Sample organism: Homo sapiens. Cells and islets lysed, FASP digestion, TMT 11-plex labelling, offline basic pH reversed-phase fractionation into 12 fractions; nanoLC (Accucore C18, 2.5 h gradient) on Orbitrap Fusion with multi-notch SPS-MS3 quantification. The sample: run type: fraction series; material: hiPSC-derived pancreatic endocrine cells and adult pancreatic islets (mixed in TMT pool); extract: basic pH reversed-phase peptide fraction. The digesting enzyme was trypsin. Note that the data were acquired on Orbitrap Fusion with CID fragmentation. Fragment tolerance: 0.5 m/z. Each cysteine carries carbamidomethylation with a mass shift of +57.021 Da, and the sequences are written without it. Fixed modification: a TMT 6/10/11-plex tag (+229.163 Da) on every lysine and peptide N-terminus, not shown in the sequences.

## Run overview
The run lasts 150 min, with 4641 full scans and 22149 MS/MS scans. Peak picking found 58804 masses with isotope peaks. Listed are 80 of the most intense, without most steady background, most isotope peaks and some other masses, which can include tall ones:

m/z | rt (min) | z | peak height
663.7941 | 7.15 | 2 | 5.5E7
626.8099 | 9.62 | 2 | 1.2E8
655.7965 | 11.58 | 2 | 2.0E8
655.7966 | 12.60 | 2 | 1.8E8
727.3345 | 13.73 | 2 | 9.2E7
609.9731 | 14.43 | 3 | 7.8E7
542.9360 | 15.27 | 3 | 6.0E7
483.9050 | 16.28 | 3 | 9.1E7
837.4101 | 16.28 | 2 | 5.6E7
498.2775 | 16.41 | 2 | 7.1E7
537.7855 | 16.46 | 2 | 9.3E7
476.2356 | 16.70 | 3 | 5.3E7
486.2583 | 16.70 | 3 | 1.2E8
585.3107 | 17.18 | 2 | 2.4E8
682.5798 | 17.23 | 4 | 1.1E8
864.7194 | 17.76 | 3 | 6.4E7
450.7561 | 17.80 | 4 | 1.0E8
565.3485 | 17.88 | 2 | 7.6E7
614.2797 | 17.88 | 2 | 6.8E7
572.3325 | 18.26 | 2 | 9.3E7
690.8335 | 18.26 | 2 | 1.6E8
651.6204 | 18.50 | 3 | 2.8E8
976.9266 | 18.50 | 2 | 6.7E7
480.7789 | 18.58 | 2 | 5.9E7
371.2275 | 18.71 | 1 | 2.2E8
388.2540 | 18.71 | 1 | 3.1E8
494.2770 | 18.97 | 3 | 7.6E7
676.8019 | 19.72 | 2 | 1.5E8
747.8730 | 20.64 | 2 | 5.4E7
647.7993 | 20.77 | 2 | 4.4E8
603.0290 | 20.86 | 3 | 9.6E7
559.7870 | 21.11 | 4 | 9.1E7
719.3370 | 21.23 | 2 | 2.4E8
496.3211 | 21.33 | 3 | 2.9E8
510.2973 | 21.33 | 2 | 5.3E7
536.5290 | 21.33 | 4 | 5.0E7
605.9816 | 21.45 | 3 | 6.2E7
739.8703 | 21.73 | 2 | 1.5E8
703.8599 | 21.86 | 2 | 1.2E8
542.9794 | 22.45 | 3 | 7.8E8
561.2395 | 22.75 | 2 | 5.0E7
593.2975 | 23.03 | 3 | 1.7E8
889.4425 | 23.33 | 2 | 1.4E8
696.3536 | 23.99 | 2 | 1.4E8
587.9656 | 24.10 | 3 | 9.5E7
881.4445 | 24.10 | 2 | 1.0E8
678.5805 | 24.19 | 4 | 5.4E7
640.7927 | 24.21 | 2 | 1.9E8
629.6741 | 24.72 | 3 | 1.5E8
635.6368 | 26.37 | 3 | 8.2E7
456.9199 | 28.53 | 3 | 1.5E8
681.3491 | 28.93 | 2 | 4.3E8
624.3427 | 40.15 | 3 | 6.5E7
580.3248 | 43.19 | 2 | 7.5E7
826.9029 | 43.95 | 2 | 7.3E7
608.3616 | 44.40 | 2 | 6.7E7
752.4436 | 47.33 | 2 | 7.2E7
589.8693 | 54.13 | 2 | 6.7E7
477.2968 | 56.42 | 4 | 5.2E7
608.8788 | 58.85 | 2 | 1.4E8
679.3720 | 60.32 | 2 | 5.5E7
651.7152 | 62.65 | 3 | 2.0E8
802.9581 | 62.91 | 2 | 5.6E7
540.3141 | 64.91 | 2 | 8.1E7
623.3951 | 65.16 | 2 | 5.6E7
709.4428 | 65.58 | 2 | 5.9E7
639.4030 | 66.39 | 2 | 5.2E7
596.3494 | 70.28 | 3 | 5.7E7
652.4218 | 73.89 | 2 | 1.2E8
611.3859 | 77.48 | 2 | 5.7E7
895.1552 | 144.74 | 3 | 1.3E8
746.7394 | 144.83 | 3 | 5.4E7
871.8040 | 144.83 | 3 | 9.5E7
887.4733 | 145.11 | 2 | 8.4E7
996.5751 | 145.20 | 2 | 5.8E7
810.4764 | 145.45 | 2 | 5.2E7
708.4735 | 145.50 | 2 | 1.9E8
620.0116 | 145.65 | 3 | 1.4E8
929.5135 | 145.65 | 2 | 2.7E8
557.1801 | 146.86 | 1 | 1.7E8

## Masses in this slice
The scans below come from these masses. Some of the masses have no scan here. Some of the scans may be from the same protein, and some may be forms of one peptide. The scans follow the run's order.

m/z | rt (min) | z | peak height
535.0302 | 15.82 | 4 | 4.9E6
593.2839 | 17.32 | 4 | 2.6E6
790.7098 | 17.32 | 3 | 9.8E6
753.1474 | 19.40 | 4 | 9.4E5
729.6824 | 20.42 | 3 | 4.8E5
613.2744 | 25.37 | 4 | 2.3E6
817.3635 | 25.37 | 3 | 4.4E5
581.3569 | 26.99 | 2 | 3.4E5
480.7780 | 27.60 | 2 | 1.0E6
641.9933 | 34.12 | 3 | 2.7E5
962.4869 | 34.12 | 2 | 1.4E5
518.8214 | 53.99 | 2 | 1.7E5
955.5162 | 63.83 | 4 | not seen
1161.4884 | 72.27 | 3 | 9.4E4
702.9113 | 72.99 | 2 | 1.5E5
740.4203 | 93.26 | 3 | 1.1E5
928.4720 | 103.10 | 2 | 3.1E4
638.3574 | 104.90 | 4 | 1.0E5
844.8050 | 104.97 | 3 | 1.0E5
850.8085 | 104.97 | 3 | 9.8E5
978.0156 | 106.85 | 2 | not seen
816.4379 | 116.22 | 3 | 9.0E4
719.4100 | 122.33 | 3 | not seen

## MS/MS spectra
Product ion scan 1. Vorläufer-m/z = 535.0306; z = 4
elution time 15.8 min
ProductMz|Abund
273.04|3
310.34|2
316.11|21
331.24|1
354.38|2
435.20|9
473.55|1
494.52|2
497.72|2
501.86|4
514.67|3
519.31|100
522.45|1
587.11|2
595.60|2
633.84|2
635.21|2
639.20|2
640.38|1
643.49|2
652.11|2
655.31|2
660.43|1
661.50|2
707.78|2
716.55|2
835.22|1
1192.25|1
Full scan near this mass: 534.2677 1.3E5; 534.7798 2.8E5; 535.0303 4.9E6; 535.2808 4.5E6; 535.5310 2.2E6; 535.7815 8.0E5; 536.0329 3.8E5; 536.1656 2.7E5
Annotation: y5^3 = 316.11, y8^3 = 435.20, y10^3 = 501.86, b3 = 635.21, b12^3 = 655.31
Putative peptide: EM[+15.9949]EAELEDERKQR, very high

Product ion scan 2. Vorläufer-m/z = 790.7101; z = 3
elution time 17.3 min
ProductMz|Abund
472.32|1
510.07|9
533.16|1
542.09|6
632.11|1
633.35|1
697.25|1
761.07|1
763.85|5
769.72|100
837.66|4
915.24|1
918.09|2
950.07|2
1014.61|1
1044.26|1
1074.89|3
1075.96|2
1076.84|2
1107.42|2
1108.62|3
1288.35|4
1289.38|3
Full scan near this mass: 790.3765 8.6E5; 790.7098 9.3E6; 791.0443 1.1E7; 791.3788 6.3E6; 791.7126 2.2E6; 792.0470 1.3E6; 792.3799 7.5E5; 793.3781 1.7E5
Annotation: y7^2 = 542.09, b9 = 1288.35, b12^2 = 837.66, b9 M+1 = 1289.38
Putative peptide: LEGQEEEEDNRDSSM[+15.9949]K, high

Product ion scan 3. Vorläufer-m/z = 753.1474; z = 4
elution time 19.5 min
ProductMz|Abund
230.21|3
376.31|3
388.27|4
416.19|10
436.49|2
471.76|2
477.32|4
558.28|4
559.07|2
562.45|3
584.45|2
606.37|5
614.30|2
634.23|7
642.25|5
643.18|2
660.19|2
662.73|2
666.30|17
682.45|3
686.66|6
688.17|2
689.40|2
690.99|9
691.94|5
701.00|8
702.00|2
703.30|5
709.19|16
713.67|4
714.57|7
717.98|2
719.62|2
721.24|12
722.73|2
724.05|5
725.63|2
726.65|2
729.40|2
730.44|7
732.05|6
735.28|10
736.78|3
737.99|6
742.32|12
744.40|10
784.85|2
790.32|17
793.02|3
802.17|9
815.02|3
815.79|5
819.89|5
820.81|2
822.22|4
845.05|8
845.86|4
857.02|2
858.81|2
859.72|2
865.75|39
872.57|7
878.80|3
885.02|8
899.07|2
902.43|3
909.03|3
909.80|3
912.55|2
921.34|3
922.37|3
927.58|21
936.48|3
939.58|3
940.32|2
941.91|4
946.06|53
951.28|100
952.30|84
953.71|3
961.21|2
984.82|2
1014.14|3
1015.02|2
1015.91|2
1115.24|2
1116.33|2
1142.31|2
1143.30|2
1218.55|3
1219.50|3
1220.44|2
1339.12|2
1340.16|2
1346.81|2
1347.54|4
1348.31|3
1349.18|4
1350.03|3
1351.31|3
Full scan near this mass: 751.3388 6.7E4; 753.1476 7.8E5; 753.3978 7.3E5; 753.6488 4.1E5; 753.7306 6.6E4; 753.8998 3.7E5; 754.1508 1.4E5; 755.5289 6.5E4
Annotation: y1 = 376.31, y2 = 477.32, y3 = 606.37, y4 = 735.28, y5 = 822.22, y8^2 = 690.99, y10^2 = 819.89, y11^3 = 666.30, y12^3 = 709.19, y14^3 = 790.32, y16^3 = 865.75, b2 = 416.19, b4 = 642.25, b12^3 = 701.00, b15^3 = 802.17, b9-NH3^2 or b9-H2O^2 = 742.32, b4 M+1 = 643.18
Putative peptide: GEPENEEKEENKSSEETK, very high

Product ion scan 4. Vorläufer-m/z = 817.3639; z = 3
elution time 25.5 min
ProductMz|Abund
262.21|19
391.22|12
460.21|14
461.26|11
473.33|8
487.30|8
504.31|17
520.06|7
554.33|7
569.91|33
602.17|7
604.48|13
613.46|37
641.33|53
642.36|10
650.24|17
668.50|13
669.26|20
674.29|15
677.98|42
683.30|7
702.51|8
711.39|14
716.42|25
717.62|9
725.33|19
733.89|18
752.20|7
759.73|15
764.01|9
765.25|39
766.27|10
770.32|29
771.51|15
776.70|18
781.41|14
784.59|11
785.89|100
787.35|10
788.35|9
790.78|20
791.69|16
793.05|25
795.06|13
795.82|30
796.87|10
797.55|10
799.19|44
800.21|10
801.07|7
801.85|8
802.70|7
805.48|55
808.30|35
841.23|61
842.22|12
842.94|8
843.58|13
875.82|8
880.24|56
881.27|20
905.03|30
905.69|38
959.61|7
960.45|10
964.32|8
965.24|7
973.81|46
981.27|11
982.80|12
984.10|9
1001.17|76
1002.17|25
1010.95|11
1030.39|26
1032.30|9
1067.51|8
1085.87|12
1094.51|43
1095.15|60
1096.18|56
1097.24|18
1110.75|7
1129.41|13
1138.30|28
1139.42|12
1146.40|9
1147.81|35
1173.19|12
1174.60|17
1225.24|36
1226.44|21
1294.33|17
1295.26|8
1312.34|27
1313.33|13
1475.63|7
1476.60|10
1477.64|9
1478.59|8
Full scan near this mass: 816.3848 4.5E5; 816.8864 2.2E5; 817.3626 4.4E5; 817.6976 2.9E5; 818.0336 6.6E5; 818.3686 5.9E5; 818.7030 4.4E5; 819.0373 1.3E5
Annotation: y5 = 641.33, y6 = 770.32, y7 = 841.23, y8 = 1001.17, y9^2 = 569.91, y11^2 = 677.98, y13^2 = 785.89, y14^2 = 843.58, y17^2 = 1010.95, y17^3 = 674.29, y18^2 = 1067.51, b3 = 487.30, b4 = 650.24, b5 = 765.25, b6 = 880.24, b7 = 981.27, b10 = 1312.34, b11^2 = 725.33, b12^2 = 805.48, b14^2 = 905.69, b15^2 = 973.81, b16^2 = 1030.39, b17^2 = 1095.15, y6-H2O = 752.20, b10-H2O = 1294.33, b17-H2O^2 = 1085.87, b18-H2O^2 = 1129.41, y10^2 or b9^2 = 613.46, y9 or b18^2 = 1138.30, y10 or b9 = 1225.24, y5 M+1 = 642.36, b5 M+1 = 766.27, y6 M+1 = 771.51, y7 M+1 = 842.22, b6 M+1 = 881.27, y8 M+1 = 1002.17, b10-H2O M+1 = 1295.26, b10 M+1 = 1313.33
Putative peptide: SIGYDDTDESHCAEHIESR, very high

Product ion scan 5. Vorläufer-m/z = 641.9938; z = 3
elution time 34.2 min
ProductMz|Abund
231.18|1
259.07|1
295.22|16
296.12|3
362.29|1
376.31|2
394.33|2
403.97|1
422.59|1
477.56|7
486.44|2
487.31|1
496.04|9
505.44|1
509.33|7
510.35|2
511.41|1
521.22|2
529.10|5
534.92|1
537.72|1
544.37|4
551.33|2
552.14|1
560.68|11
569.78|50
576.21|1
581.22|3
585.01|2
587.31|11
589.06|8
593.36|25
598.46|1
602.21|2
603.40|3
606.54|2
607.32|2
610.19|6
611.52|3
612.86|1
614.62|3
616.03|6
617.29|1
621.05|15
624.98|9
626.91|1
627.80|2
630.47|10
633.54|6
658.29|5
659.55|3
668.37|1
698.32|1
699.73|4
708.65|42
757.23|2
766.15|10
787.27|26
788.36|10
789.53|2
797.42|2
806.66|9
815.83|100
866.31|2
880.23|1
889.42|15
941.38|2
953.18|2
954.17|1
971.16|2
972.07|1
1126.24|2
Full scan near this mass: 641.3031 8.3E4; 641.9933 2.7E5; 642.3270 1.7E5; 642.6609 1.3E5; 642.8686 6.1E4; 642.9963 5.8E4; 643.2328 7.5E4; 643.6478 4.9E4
Annotation: y2 = 295.22, y4 = 509.33, y8^2 = 569.78, b3 = 529.10, b4 = 658.29, b5 = 787.27, b9^2 = 708.65, b10^2 = 766.15, b11^2 = 815.83, b12^2 = 889.42, y9-H2O^2 = 624.98, b11-H2O^2 = 806.66, y8-NH3^2 or y8-H2O^2 = 560.68, y4 M+1 = 510.35, b5 M+1 = 788.36
Putative peptide: EAVEEPSSKDVM[+15.9949]E, very high

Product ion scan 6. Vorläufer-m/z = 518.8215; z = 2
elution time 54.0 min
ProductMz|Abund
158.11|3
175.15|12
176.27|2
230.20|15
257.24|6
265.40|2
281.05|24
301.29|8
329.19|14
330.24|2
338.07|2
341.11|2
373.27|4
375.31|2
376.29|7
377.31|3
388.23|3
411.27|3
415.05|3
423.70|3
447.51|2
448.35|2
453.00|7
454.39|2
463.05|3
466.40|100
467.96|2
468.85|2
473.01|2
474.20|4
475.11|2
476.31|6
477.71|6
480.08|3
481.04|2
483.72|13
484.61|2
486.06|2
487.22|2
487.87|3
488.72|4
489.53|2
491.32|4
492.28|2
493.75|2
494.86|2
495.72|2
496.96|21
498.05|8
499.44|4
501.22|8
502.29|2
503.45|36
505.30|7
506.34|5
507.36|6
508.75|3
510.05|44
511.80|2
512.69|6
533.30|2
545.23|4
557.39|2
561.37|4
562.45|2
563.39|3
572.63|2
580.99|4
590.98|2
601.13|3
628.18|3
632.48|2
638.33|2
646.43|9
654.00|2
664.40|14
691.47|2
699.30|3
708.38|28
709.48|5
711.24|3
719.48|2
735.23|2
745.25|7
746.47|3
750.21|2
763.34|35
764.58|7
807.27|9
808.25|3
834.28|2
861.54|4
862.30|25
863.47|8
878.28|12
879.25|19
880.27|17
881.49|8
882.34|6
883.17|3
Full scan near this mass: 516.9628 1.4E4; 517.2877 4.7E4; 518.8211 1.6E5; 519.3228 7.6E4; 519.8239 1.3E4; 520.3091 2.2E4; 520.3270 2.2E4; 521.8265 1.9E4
Annotation: y1 = 175.15, y3 = 373.27, y4 = 474.20, y5 = 561.37, y5^2 = 281.05, y6 = 708.38, b1 = 329.19, b2 = 476.31, b3 = 563.39, b4 = 664.40, b5 = 763.34, b6 = 862.30, y1-NH3 = 158.11, b3-H2O = 545.23, b4-H2O = 646.43, a1 = 301.29, a2 = 448.35, p-H2O^2 = 510.05, y5 M+1 = 562.45, y6 M+1 = 709.48, b6 M+1 = 863.47
Putative peptide: VFSTVVR, very high

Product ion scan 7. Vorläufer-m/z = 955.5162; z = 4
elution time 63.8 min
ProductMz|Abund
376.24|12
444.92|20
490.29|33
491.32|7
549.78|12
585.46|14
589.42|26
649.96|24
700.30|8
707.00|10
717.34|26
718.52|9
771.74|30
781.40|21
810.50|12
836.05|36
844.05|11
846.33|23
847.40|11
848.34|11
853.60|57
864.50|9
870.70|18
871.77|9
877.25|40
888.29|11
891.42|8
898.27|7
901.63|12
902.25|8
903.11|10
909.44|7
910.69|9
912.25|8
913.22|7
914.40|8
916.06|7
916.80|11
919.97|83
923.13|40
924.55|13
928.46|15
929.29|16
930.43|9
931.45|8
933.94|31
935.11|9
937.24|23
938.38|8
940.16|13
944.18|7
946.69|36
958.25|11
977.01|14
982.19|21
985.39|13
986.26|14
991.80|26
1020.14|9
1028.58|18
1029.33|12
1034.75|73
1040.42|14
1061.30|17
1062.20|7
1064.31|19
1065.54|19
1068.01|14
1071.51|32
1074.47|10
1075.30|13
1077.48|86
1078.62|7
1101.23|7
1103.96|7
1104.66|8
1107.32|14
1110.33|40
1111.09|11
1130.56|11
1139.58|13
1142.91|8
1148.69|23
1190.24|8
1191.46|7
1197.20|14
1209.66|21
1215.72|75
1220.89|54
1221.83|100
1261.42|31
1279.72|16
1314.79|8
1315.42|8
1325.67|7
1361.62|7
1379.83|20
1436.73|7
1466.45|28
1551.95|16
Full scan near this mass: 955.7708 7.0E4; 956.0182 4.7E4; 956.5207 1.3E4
Annotation: y1 = 376.24, y2 = 490.29, y3 = 589.42, y4 = 717.34, y5 = 846.33, y7 = 1061.30, y13^2 = 982.19, y15^2 = 1075.30, y16^2 = 1139.58, y19^2 = 1325.67, y20^2 = 1361.62, y22^2 = 1466.45, b4^2 = 444.92, b5 = 985.39, b6^2 = 549.78, b7^2 = 585.46, b8^2 = 649.96, b9^2 = 707.00, b10^2 = 771.74, b11^2 = 836.05, b12^2 = 864.50, b17^2 = 1279.72, b17^3 = 853.60, b18^2 = 1315.42, b18^3 = 877.25, b19^2 = 1379.83, b20^2 = 1436.73, b20^3 = 958.25, b22^2 = 1551.95, b22^3 = 1034.75, b23^3 = 1077.48, b25^3 = 1148.69, y4-NH3 = 700.30, b13^2 or y6-H2O = 929.29, y16-H2O^2 or y24^3 = 1130.56, y9 or y18^2 = 1261.42, y2 M+1 = 491.32, y4 M+1 = 718.52, y5 M+1 = 847.40, y7 M+1 = 1062.20
Putative peptide: SLTKPLAENEEGEKQSEAENTEQVNK, very high

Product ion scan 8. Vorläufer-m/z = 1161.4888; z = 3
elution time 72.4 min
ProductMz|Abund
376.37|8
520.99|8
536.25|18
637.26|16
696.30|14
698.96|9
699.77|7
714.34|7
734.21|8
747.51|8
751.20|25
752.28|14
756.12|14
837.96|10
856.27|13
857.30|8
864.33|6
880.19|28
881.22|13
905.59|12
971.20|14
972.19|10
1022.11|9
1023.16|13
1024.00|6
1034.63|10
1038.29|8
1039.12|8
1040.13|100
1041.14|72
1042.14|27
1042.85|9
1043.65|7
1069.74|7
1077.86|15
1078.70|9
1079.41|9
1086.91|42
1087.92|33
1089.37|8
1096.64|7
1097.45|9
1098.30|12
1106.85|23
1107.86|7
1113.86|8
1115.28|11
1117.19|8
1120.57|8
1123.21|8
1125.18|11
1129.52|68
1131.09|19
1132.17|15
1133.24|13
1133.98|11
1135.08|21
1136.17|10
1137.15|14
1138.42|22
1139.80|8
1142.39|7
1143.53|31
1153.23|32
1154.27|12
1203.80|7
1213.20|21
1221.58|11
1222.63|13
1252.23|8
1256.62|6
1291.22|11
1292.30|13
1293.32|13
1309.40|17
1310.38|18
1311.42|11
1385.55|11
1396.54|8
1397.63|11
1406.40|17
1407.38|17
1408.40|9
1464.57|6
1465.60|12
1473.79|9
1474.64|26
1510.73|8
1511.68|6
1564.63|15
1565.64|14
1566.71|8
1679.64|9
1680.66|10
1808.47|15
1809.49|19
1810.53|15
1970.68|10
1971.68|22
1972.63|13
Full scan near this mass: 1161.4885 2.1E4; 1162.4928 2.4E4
Annotation: y2 = 536.25, y3 = 637.26, y4 = 751.20, y5 = 880.19, y6 = 1040.13, y7 = 1153.23, y8 = 1252.23, y9 = 1309.40, y10 = 1396.54, y10^2 = 698.96, y11 = 1510.73, y16^2 = 1038.29, b9 = 1292.30, b11 = 1464.57, b14 = 1809.49, b14^2 = 905.59, b24^2 = 1473.79, y4-NH3 = 734.21, b8-NH3 = 1115.28, b18-H2O^2 = 1106.85, y17-H2O^2 or b17^2 = 1086.91, y4 M+1 = 752.28, y5 M+1 = 881.22, y6 M+1 = 1041.14, y7 M+1 = 1154.27, b9 M+1 = 1293.32, y11 M+1 = 1511.68, b14 M+1 = 1810.53
Putative peptide: VN[-17.0265]DGVCDCCDGTDEYNSGVICENTCK, very low

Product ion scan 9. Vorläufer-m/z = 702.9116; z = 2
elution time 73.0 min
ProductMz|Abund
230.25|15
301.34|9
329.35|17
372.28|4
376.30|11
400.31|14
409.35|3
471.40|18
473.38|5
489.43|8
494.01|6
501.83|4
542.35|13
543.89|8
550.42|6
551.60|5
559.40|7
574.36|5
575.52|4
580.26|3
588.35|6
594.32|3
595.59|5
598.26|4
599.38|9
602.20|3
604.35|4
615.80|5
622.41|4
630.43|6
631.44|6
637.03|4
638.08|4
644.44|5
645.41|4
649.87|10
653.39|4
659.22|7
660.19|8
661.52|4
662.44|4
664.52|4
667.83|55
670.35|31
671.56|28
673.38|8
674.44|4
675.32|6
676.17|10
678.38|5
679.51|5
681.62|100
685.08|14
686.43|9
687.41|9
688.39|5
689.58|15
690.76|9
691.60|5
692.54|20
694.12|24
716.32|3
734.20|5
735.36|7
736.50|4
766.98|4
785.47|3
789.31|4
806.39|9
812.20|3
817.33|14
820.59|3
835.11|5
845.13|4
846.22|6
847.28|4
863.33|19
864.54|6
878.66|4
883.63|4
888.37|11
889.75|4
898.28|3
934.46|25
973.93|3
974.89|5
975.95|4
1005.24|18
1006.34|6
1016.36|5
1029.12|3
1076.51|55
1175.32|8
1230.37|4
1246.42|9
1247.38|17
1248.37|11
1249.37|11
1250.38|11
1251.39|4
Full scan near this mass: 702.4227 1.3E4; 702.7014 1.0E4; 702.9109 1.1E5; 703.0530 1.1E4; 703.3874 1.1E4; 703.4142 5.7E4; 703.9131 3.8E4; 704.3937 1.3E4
Annotation: y5 = 588.35, y6 = 735.36, y7 = 806.39, y8 = 863.33, y9 = 934.46, y11 = 1076.51, b1 = 329.35, b2 = 400.31, b3 = 471.40, b4 = 542.35, b5 = 599.38, b6 = 670.35, b7 = 817.33, b8 = 888.37, a1 = 301.34, p-H2O^2 = 694.12, y6 M+1 = 736.50
Putative peptide: VAAAGAFAQTLR, very high

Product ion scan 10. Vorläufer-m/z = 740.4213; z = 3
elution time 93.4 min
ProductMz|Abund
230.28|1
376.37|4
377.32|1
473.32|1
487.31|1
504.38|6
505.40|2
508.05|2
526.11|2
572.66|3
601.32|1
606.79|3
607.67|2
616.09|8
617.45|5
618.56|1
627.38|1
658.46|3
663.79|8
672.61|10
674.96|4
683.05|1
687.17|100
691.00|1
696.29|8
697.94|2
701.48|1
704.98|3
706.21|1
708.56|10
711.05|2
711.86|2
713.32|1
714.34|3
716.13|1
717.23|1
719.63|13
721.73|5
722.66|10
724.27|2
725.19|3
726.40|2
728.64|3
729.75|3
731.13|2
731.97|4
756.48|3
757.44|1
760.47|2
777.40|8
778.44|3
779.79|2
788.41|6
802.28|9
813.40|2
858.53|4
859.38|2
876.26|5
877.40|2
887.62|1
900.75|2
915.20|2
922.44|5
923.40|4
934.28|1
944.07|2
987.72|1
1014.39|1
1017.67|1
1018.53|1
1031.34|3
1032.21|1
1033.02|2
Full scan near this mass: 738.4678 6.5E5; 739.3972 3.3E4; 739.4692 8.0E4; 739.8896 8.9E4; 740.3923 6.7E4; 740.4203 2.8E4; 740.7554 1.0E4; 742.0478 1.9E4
Annotation: y1 = 376.37, y2 = 504.38, y3 = 617.45, y4 = 777.40, b9^2 = 616.09, b10^2 = 672.61, b12^2 = 802.28, b14^2 = 922.44, b10-H2O^2 or b10-NH3^2 = 663.79, y1 M+1 = 377.32, y2 M+1 = 505.40, y3 M+1 = 618.56, y4 M+1 = 778.44
Putative peptide: RSEVLAEESIVCLQK, very high

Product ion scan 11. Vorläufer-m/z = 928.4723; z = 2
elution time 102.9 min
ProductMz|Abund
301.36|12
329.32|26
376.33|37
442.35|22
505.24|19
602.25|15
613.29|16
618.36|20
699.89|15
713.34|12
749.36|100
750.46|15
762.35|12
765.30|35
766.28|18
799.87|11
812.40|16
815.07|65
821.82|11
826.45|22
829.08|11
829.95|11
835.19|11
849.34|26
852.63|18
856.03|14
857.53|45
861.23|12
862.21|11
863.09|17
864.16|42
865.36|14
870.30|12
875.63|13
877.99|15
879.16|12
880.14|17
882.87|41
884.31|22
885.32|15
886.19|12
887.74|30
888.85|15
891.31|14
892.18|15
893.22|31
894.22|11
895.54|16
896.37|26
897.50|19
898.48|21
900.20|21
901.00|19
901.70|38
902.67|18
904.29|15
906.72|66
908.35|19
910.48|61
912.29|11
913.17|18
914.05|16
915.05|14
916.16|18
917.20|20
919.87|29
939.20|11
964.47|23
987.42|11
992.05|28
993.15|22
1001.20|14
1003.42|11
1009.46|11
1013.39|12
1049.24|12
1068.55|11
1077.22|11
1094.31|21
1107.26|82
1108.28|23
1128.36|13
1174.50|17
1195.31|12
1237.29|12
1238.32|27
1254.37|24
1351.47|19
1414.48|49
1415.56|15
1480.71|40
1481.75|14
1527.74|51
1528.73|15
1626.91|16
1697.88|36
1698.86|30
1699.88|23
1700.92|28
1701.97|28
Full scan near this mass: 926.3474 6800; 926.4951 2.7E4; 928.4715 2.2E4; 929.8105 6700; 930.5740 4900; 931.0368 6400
Annotation: y1 = 376.33, y2 = 505.24, y3 = 618.36, y4 = 749.36, y5 = 864.16, y7 = 1094.31, y8 = 1254.37, y9 = 1414.48, y10 = 1527.74, b2 = 442.35, b3 = 602.25, b4 = 762.35, b7 = 1107.26, b8 = 1238.32, b9 = 1351.47, b10 = 1480.71, y4 M+1 = 750.46, y5 M+1 = 865.36, b7 M+1 = 1108.28, y9 M+1 = 1415.56, b10 M+1 = 1481.75, y10 M+1 = 1528.73
Putative peptide: VICCTEDMLEK, very high

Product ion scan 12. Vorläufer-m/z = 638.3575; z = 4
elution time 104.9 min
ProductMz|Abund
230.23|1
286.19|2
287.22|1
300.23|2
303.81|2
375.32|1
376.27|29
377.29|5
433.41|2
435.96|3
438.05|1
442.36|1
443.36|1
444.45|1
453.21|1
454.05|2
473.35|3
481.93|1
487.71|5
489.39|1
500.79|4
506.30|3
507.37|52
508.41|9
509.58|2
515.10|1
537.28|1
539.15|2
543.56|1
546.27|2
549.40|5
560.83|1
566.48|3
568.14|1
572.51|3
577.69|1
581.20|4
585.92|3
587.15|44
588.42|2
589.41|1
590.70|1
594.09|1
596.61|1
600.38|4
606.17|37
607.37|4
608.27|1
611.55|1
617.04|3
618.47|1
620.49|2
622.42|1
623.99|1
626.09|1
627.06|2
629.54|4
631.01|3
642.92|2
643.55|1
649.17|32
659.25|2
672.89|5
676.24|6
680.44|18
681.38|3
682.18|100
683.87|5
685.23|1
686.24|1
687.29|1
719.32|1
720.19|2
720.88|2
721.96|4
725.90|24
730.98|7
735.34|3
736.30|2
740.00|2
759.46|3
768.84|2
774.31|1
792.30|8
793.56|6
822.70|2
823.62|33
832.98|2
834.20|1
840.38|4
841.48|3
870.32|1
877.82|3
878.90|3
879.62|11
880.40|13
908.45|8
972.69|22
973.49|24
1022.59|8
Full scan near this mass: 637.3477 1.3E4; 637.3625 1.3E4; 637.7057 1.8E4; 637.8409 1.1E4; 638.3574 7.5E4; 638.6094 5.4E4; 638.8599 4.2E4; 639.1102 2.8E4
Annotation: y1 = 376.27, y2 = 507.37, y3 = 606.17, y4 = 735.34, y5 = 792.30, b9^2 = 680.44, b10^2 = 730.98, b12^2 = 823.62, b13^2 = 880.40, b14^2 = 908.45, b15^2 = 973.49, b16^2 = 1022.59, y1 M+1 = 377.29, y2 M+1 = 508.41, y3 M+1 = 607.37, y4 M+1 = 736.30
Putative peptide: GDKDGSLEVTGQLGEVMK, very high

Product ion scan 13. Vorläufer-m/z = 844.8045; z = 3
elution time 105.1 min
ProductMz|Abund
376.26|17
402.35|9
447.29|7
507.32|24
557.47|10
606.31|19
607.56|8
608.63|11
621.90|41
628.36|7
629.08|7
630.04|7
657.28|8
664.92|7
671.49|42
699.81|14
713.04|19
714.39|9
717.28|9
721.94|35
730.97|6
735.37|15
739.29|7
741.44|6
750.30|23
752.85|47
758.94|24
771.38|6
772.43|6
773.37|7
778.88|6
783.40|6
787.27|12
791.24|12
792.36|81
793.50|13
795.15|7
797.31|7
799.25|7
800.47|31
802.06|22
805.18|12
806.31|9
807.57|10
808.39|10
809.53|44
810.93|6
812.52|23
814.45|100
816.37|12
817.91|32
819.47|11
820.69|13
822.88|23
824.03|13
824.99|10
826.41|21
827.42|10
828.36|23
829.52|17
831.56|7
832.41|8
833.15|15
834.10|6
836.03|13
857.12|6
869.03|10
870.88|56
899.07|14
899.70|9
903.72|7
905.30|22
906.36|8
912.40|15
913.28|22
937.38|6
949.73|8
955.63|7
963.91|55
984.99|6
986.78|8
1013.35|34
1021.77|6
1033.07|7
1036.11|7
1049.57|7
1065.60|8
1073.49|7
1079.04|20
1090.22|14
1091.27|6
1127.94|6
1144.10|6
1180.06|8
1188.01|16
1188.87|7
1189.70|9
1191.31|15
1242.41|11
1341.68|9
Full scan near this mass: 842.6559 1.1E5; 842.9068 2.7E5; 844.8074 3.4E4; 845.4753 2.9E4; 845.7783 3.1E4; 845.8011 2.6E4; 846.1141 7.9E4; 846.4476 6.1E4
Annotation: y1 = 376.26, y2 = 507.32, y3 = 606.31, y4 = 735.37, y5 = 792.36, y6 = 905.30, b5 = 913.28, b7^2 = 557.47, b8 = 1242.41, b8^2 = 621.90, b9 = 1341.68, b9^2 = 671.49, b10^2 = 721.94, b11^2 = 750.30, b12^2 = 814.45, b13^2 = 870.88, b14^2 = 899.70, b15^2 = 963.91, b16^2 = 1013.35, b17^2 = 1079.04, y4-H2O = 717.28, y8-NH3 = 1073.49, b10-H2O^2 = 713.04, y5 M+1 = 793.50, y6 M+1 = 906.36
Putative peptide: GDKD[-18.0106]GSLEVTGQLGEVMK, low; alternatively GD[-18.0106]KDGSLEVTGQLGEVMK, very low; alternatively GDKDGS[-18.0106]LEVTGQLGEVMK, very low
The peaks do not settle the modification site.

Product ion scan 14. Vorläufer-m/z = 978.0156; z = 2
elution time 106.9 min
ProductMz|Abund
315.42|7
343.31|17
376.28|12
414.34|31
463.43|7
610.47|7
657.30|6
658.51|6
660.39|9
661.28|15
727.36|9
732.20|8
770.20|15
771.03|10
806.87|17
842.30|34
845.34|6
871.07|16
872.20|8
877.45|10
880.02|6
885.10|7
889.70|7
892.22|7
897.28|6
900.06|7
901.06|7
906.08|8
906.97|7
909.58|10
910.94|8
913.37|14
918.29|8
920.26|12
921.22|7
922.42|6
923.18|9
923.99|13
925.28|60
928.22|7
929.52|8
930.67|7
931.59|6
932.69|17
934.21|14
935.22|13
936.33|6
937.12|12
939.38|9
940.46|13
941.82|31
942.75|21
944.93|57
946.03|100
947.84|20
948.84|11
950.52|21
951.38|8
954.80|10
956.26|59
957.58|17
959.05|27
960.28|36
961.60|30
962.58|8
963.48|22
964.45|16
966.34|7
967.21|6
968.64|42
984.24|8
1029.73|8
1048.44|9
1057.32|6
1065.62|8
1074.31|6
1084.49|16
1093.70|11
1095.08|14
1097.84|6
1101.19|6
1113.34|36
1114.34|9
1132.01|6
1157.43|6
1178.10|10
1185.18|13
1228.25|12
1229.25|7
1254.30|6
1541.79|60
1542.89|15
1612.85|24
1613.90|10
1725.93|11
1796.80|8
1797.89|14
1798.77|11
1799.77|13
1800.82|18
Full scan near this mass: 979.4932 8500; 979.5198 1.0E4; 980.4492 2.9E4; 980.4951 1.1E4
Annotation: y1 = 376.28, y2 = 463.43, y3 = 610.47, y11 = 1541.79, y12 = 1612.85, y12^2 = 806.87, b1 = 343.31, b2 = 414.34, b5 = 727.36, b6 = 842.30, b8 = 1084.49, a1 = 315.42, p-H2O^2 = 968.64, y11 M+1 = 1542.89, y12 M+1 = 1613.90
Putative peptide: LAPSEDELTCFSK, very high

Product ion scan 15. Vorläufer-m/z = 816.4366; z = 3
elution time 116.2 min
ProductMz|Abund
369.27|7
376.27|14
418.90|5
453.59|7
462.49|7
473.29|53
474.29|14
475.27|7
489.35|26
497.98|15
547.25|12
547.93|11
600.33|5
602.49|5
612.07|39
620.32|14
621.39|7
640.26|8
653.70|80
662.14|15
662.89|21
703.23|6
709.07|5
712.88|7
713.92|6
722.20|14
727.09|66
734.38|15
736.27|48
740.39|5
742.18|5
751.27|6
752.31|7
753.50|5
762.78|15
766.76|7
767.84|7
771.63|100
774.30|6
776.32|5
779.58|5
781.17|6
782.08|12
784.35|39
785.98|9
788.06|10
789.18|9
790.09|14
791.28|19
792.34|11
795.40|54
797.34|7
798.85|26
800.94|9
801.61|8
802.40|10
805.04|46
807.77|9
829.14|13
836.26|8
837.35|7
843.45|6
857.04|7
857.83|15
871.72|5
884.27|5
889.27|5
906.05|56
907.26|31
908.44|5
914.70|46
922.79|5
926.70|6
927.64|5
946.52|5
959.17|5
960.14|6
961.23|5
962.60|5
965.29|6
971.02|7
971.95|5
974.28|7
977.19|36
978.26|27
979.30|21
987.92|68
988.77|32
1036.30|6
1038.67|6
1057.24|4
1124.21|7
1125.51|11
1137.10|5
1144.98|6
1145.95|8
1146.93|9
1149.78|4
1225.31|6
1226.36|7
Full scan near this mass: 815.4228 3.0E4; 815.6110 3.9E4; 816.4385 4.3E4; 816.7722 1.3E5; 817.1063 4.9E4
Annotation: y1 = 376.27, y2 = 473.29, y3 = 620.32, y4 = 734.38, y5 = 791.28, y7 = 977.19, y7^2 = 489.35, b3 = 600.33, b5 = 836.26, b7^2 = 497.98, b8^2 = 547.25, b9^2 = 612.07, b10^2 = 662.14, b11^2 = 736.27, b12^2 = 771.63, b13^2 = 829.14, b14^2 = 857.83, b15^2 = 914.70, b16^2 = 987.92, y2 M+1 = 474.29, y3 M+1 = 621.39, y5 M+1 = 792.34, y7 M+1 = 978.26
Putative peptide: EQLHVSAVETFAN[+0.9840]GNFPK, very high

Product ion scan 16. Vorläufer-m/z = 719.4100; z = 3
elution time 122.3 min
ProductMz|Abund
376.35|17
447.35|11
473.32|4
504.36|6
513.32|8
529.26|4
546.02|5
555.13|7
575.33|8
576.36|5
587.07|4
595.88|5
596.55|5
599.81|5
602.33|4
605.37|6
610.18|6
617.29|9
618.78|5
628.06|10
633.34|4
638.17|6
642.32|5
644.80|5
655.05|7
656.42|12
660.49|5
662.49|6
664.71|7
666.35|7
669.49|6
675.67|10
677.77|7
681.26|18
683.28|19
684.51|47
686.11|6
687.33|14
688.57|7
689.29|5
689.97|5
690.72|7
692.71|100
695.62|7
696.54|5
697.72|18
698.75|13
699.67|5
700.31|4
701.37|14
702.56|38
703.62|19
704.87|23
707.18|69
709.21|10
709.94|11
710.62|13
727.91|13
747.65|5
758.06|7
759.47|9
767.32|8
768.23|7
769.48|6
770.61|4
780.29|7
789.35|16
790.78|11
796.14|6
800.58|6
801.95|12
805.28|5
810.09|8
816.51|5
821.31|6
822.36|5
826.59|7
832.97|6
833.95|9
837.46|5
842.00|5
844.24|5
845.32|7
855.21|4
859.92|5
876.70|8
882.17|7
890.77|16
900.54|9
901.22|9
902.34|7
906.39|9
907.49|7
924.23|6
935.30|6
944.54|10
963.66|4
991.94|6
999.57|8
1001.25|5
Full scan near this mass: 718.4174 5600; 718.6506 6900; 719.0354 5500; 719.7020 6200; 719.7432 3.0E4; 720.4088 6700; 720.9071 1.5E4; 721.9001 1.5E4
Annotation: y1 = 376.35, y2 = 447.35, y4 = 605.37, y5 = 702.56, y6 = 789.35, b2 = 473.32, b8^2 = 513.32, b10^2 = 628.06, b11^2 = 684.51, b12^2 = 727.91, b4 or y10^2 = 617.29, y5 M+1 = 703.62
Putative peptide: GWGSPPLTTQLSPTGAK, very high

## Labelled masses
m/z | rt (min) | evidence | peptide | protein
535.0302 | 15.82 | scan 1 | EM[+15.9949]EAELEDERKQR | MYH9
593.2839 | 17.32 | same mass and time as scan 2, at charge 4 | LEGQEEEEDNRDSSM[+15.9949]K | CHGA
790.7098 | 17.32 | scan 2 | LEGQEEEEDNRDSSM[+15.9949]K | CHGA
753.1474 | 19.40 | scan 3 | GEPENEEKEENKSSEETK | HP1BP3
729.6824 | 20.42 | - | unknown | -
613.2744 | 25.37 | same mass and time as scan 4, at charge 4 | SIGYDDTDESHCAEHIESR | PLIN2
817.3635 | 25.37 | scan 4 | SIGYDDTDESHCAEHIESR | PLIN2
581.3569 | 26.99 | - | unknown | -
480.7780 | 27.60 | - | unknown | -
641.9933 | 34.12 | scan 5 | EAVEEPSSKDVM[+15.9949]E | CHGA
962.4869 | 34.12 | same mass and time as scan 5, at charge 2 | EAVEEPSSKDVM[+15.9949]E | CHGA
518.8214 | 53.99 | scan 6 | VFSTVVR | SMG1
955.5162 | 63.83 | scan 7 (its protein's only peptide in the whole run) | SLTKPLAENEEGEKQSEAENTEQVNK | FAM114A2 (rests on one peptide)
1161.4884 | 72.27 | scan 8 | VN[-17.0265]DGVCDCCDGTDEYNSGVICENTCK (only a guess) | PRKCSH, if the peptide is right
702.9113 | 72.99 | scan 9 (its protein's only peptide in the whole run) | VAAAGAFAQTLR | RFX1 (rests on one peptide)
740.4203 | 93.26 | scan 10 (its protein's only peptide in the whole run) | RSEVLAEESIVCLQK | PRC1 (rests on one peptide)
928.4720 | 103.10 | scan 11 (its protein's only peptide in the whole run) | VICCTEDMLEK | MRI1 (rests on one peptide)
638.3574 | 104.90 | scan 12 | GDKDGSLEVTGQLGEVMK | LONP1
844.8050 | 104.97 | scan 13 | GDKD[-18.0106]GSLEVTGQLGEVMK (site uncertain) | LONP1
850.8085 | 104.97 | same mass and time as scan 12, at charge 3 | GDKDGSLEVTGQLGEVMK | LONP1
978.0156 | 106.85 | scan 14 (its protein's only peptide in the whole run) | LAPSEDELTCFSK | ATF7IP (rests on one peptide)
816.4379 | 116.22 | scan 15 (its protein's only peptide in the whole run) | EQLHVSAVETFAN[+0.9840]GNFPK | TTC38 (rests on one peptide)
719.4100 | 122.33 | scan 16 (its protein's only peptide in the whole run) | GWGSPPLTTQLSPTGAK | FXYD3 (rests on one peptide)

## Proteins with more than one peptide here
- Scans 2 and 5: 2 peptides of Chromogranin-A (CHGA, P10645). These scans cover residues 119-131 and 358-373 of its 457 residues.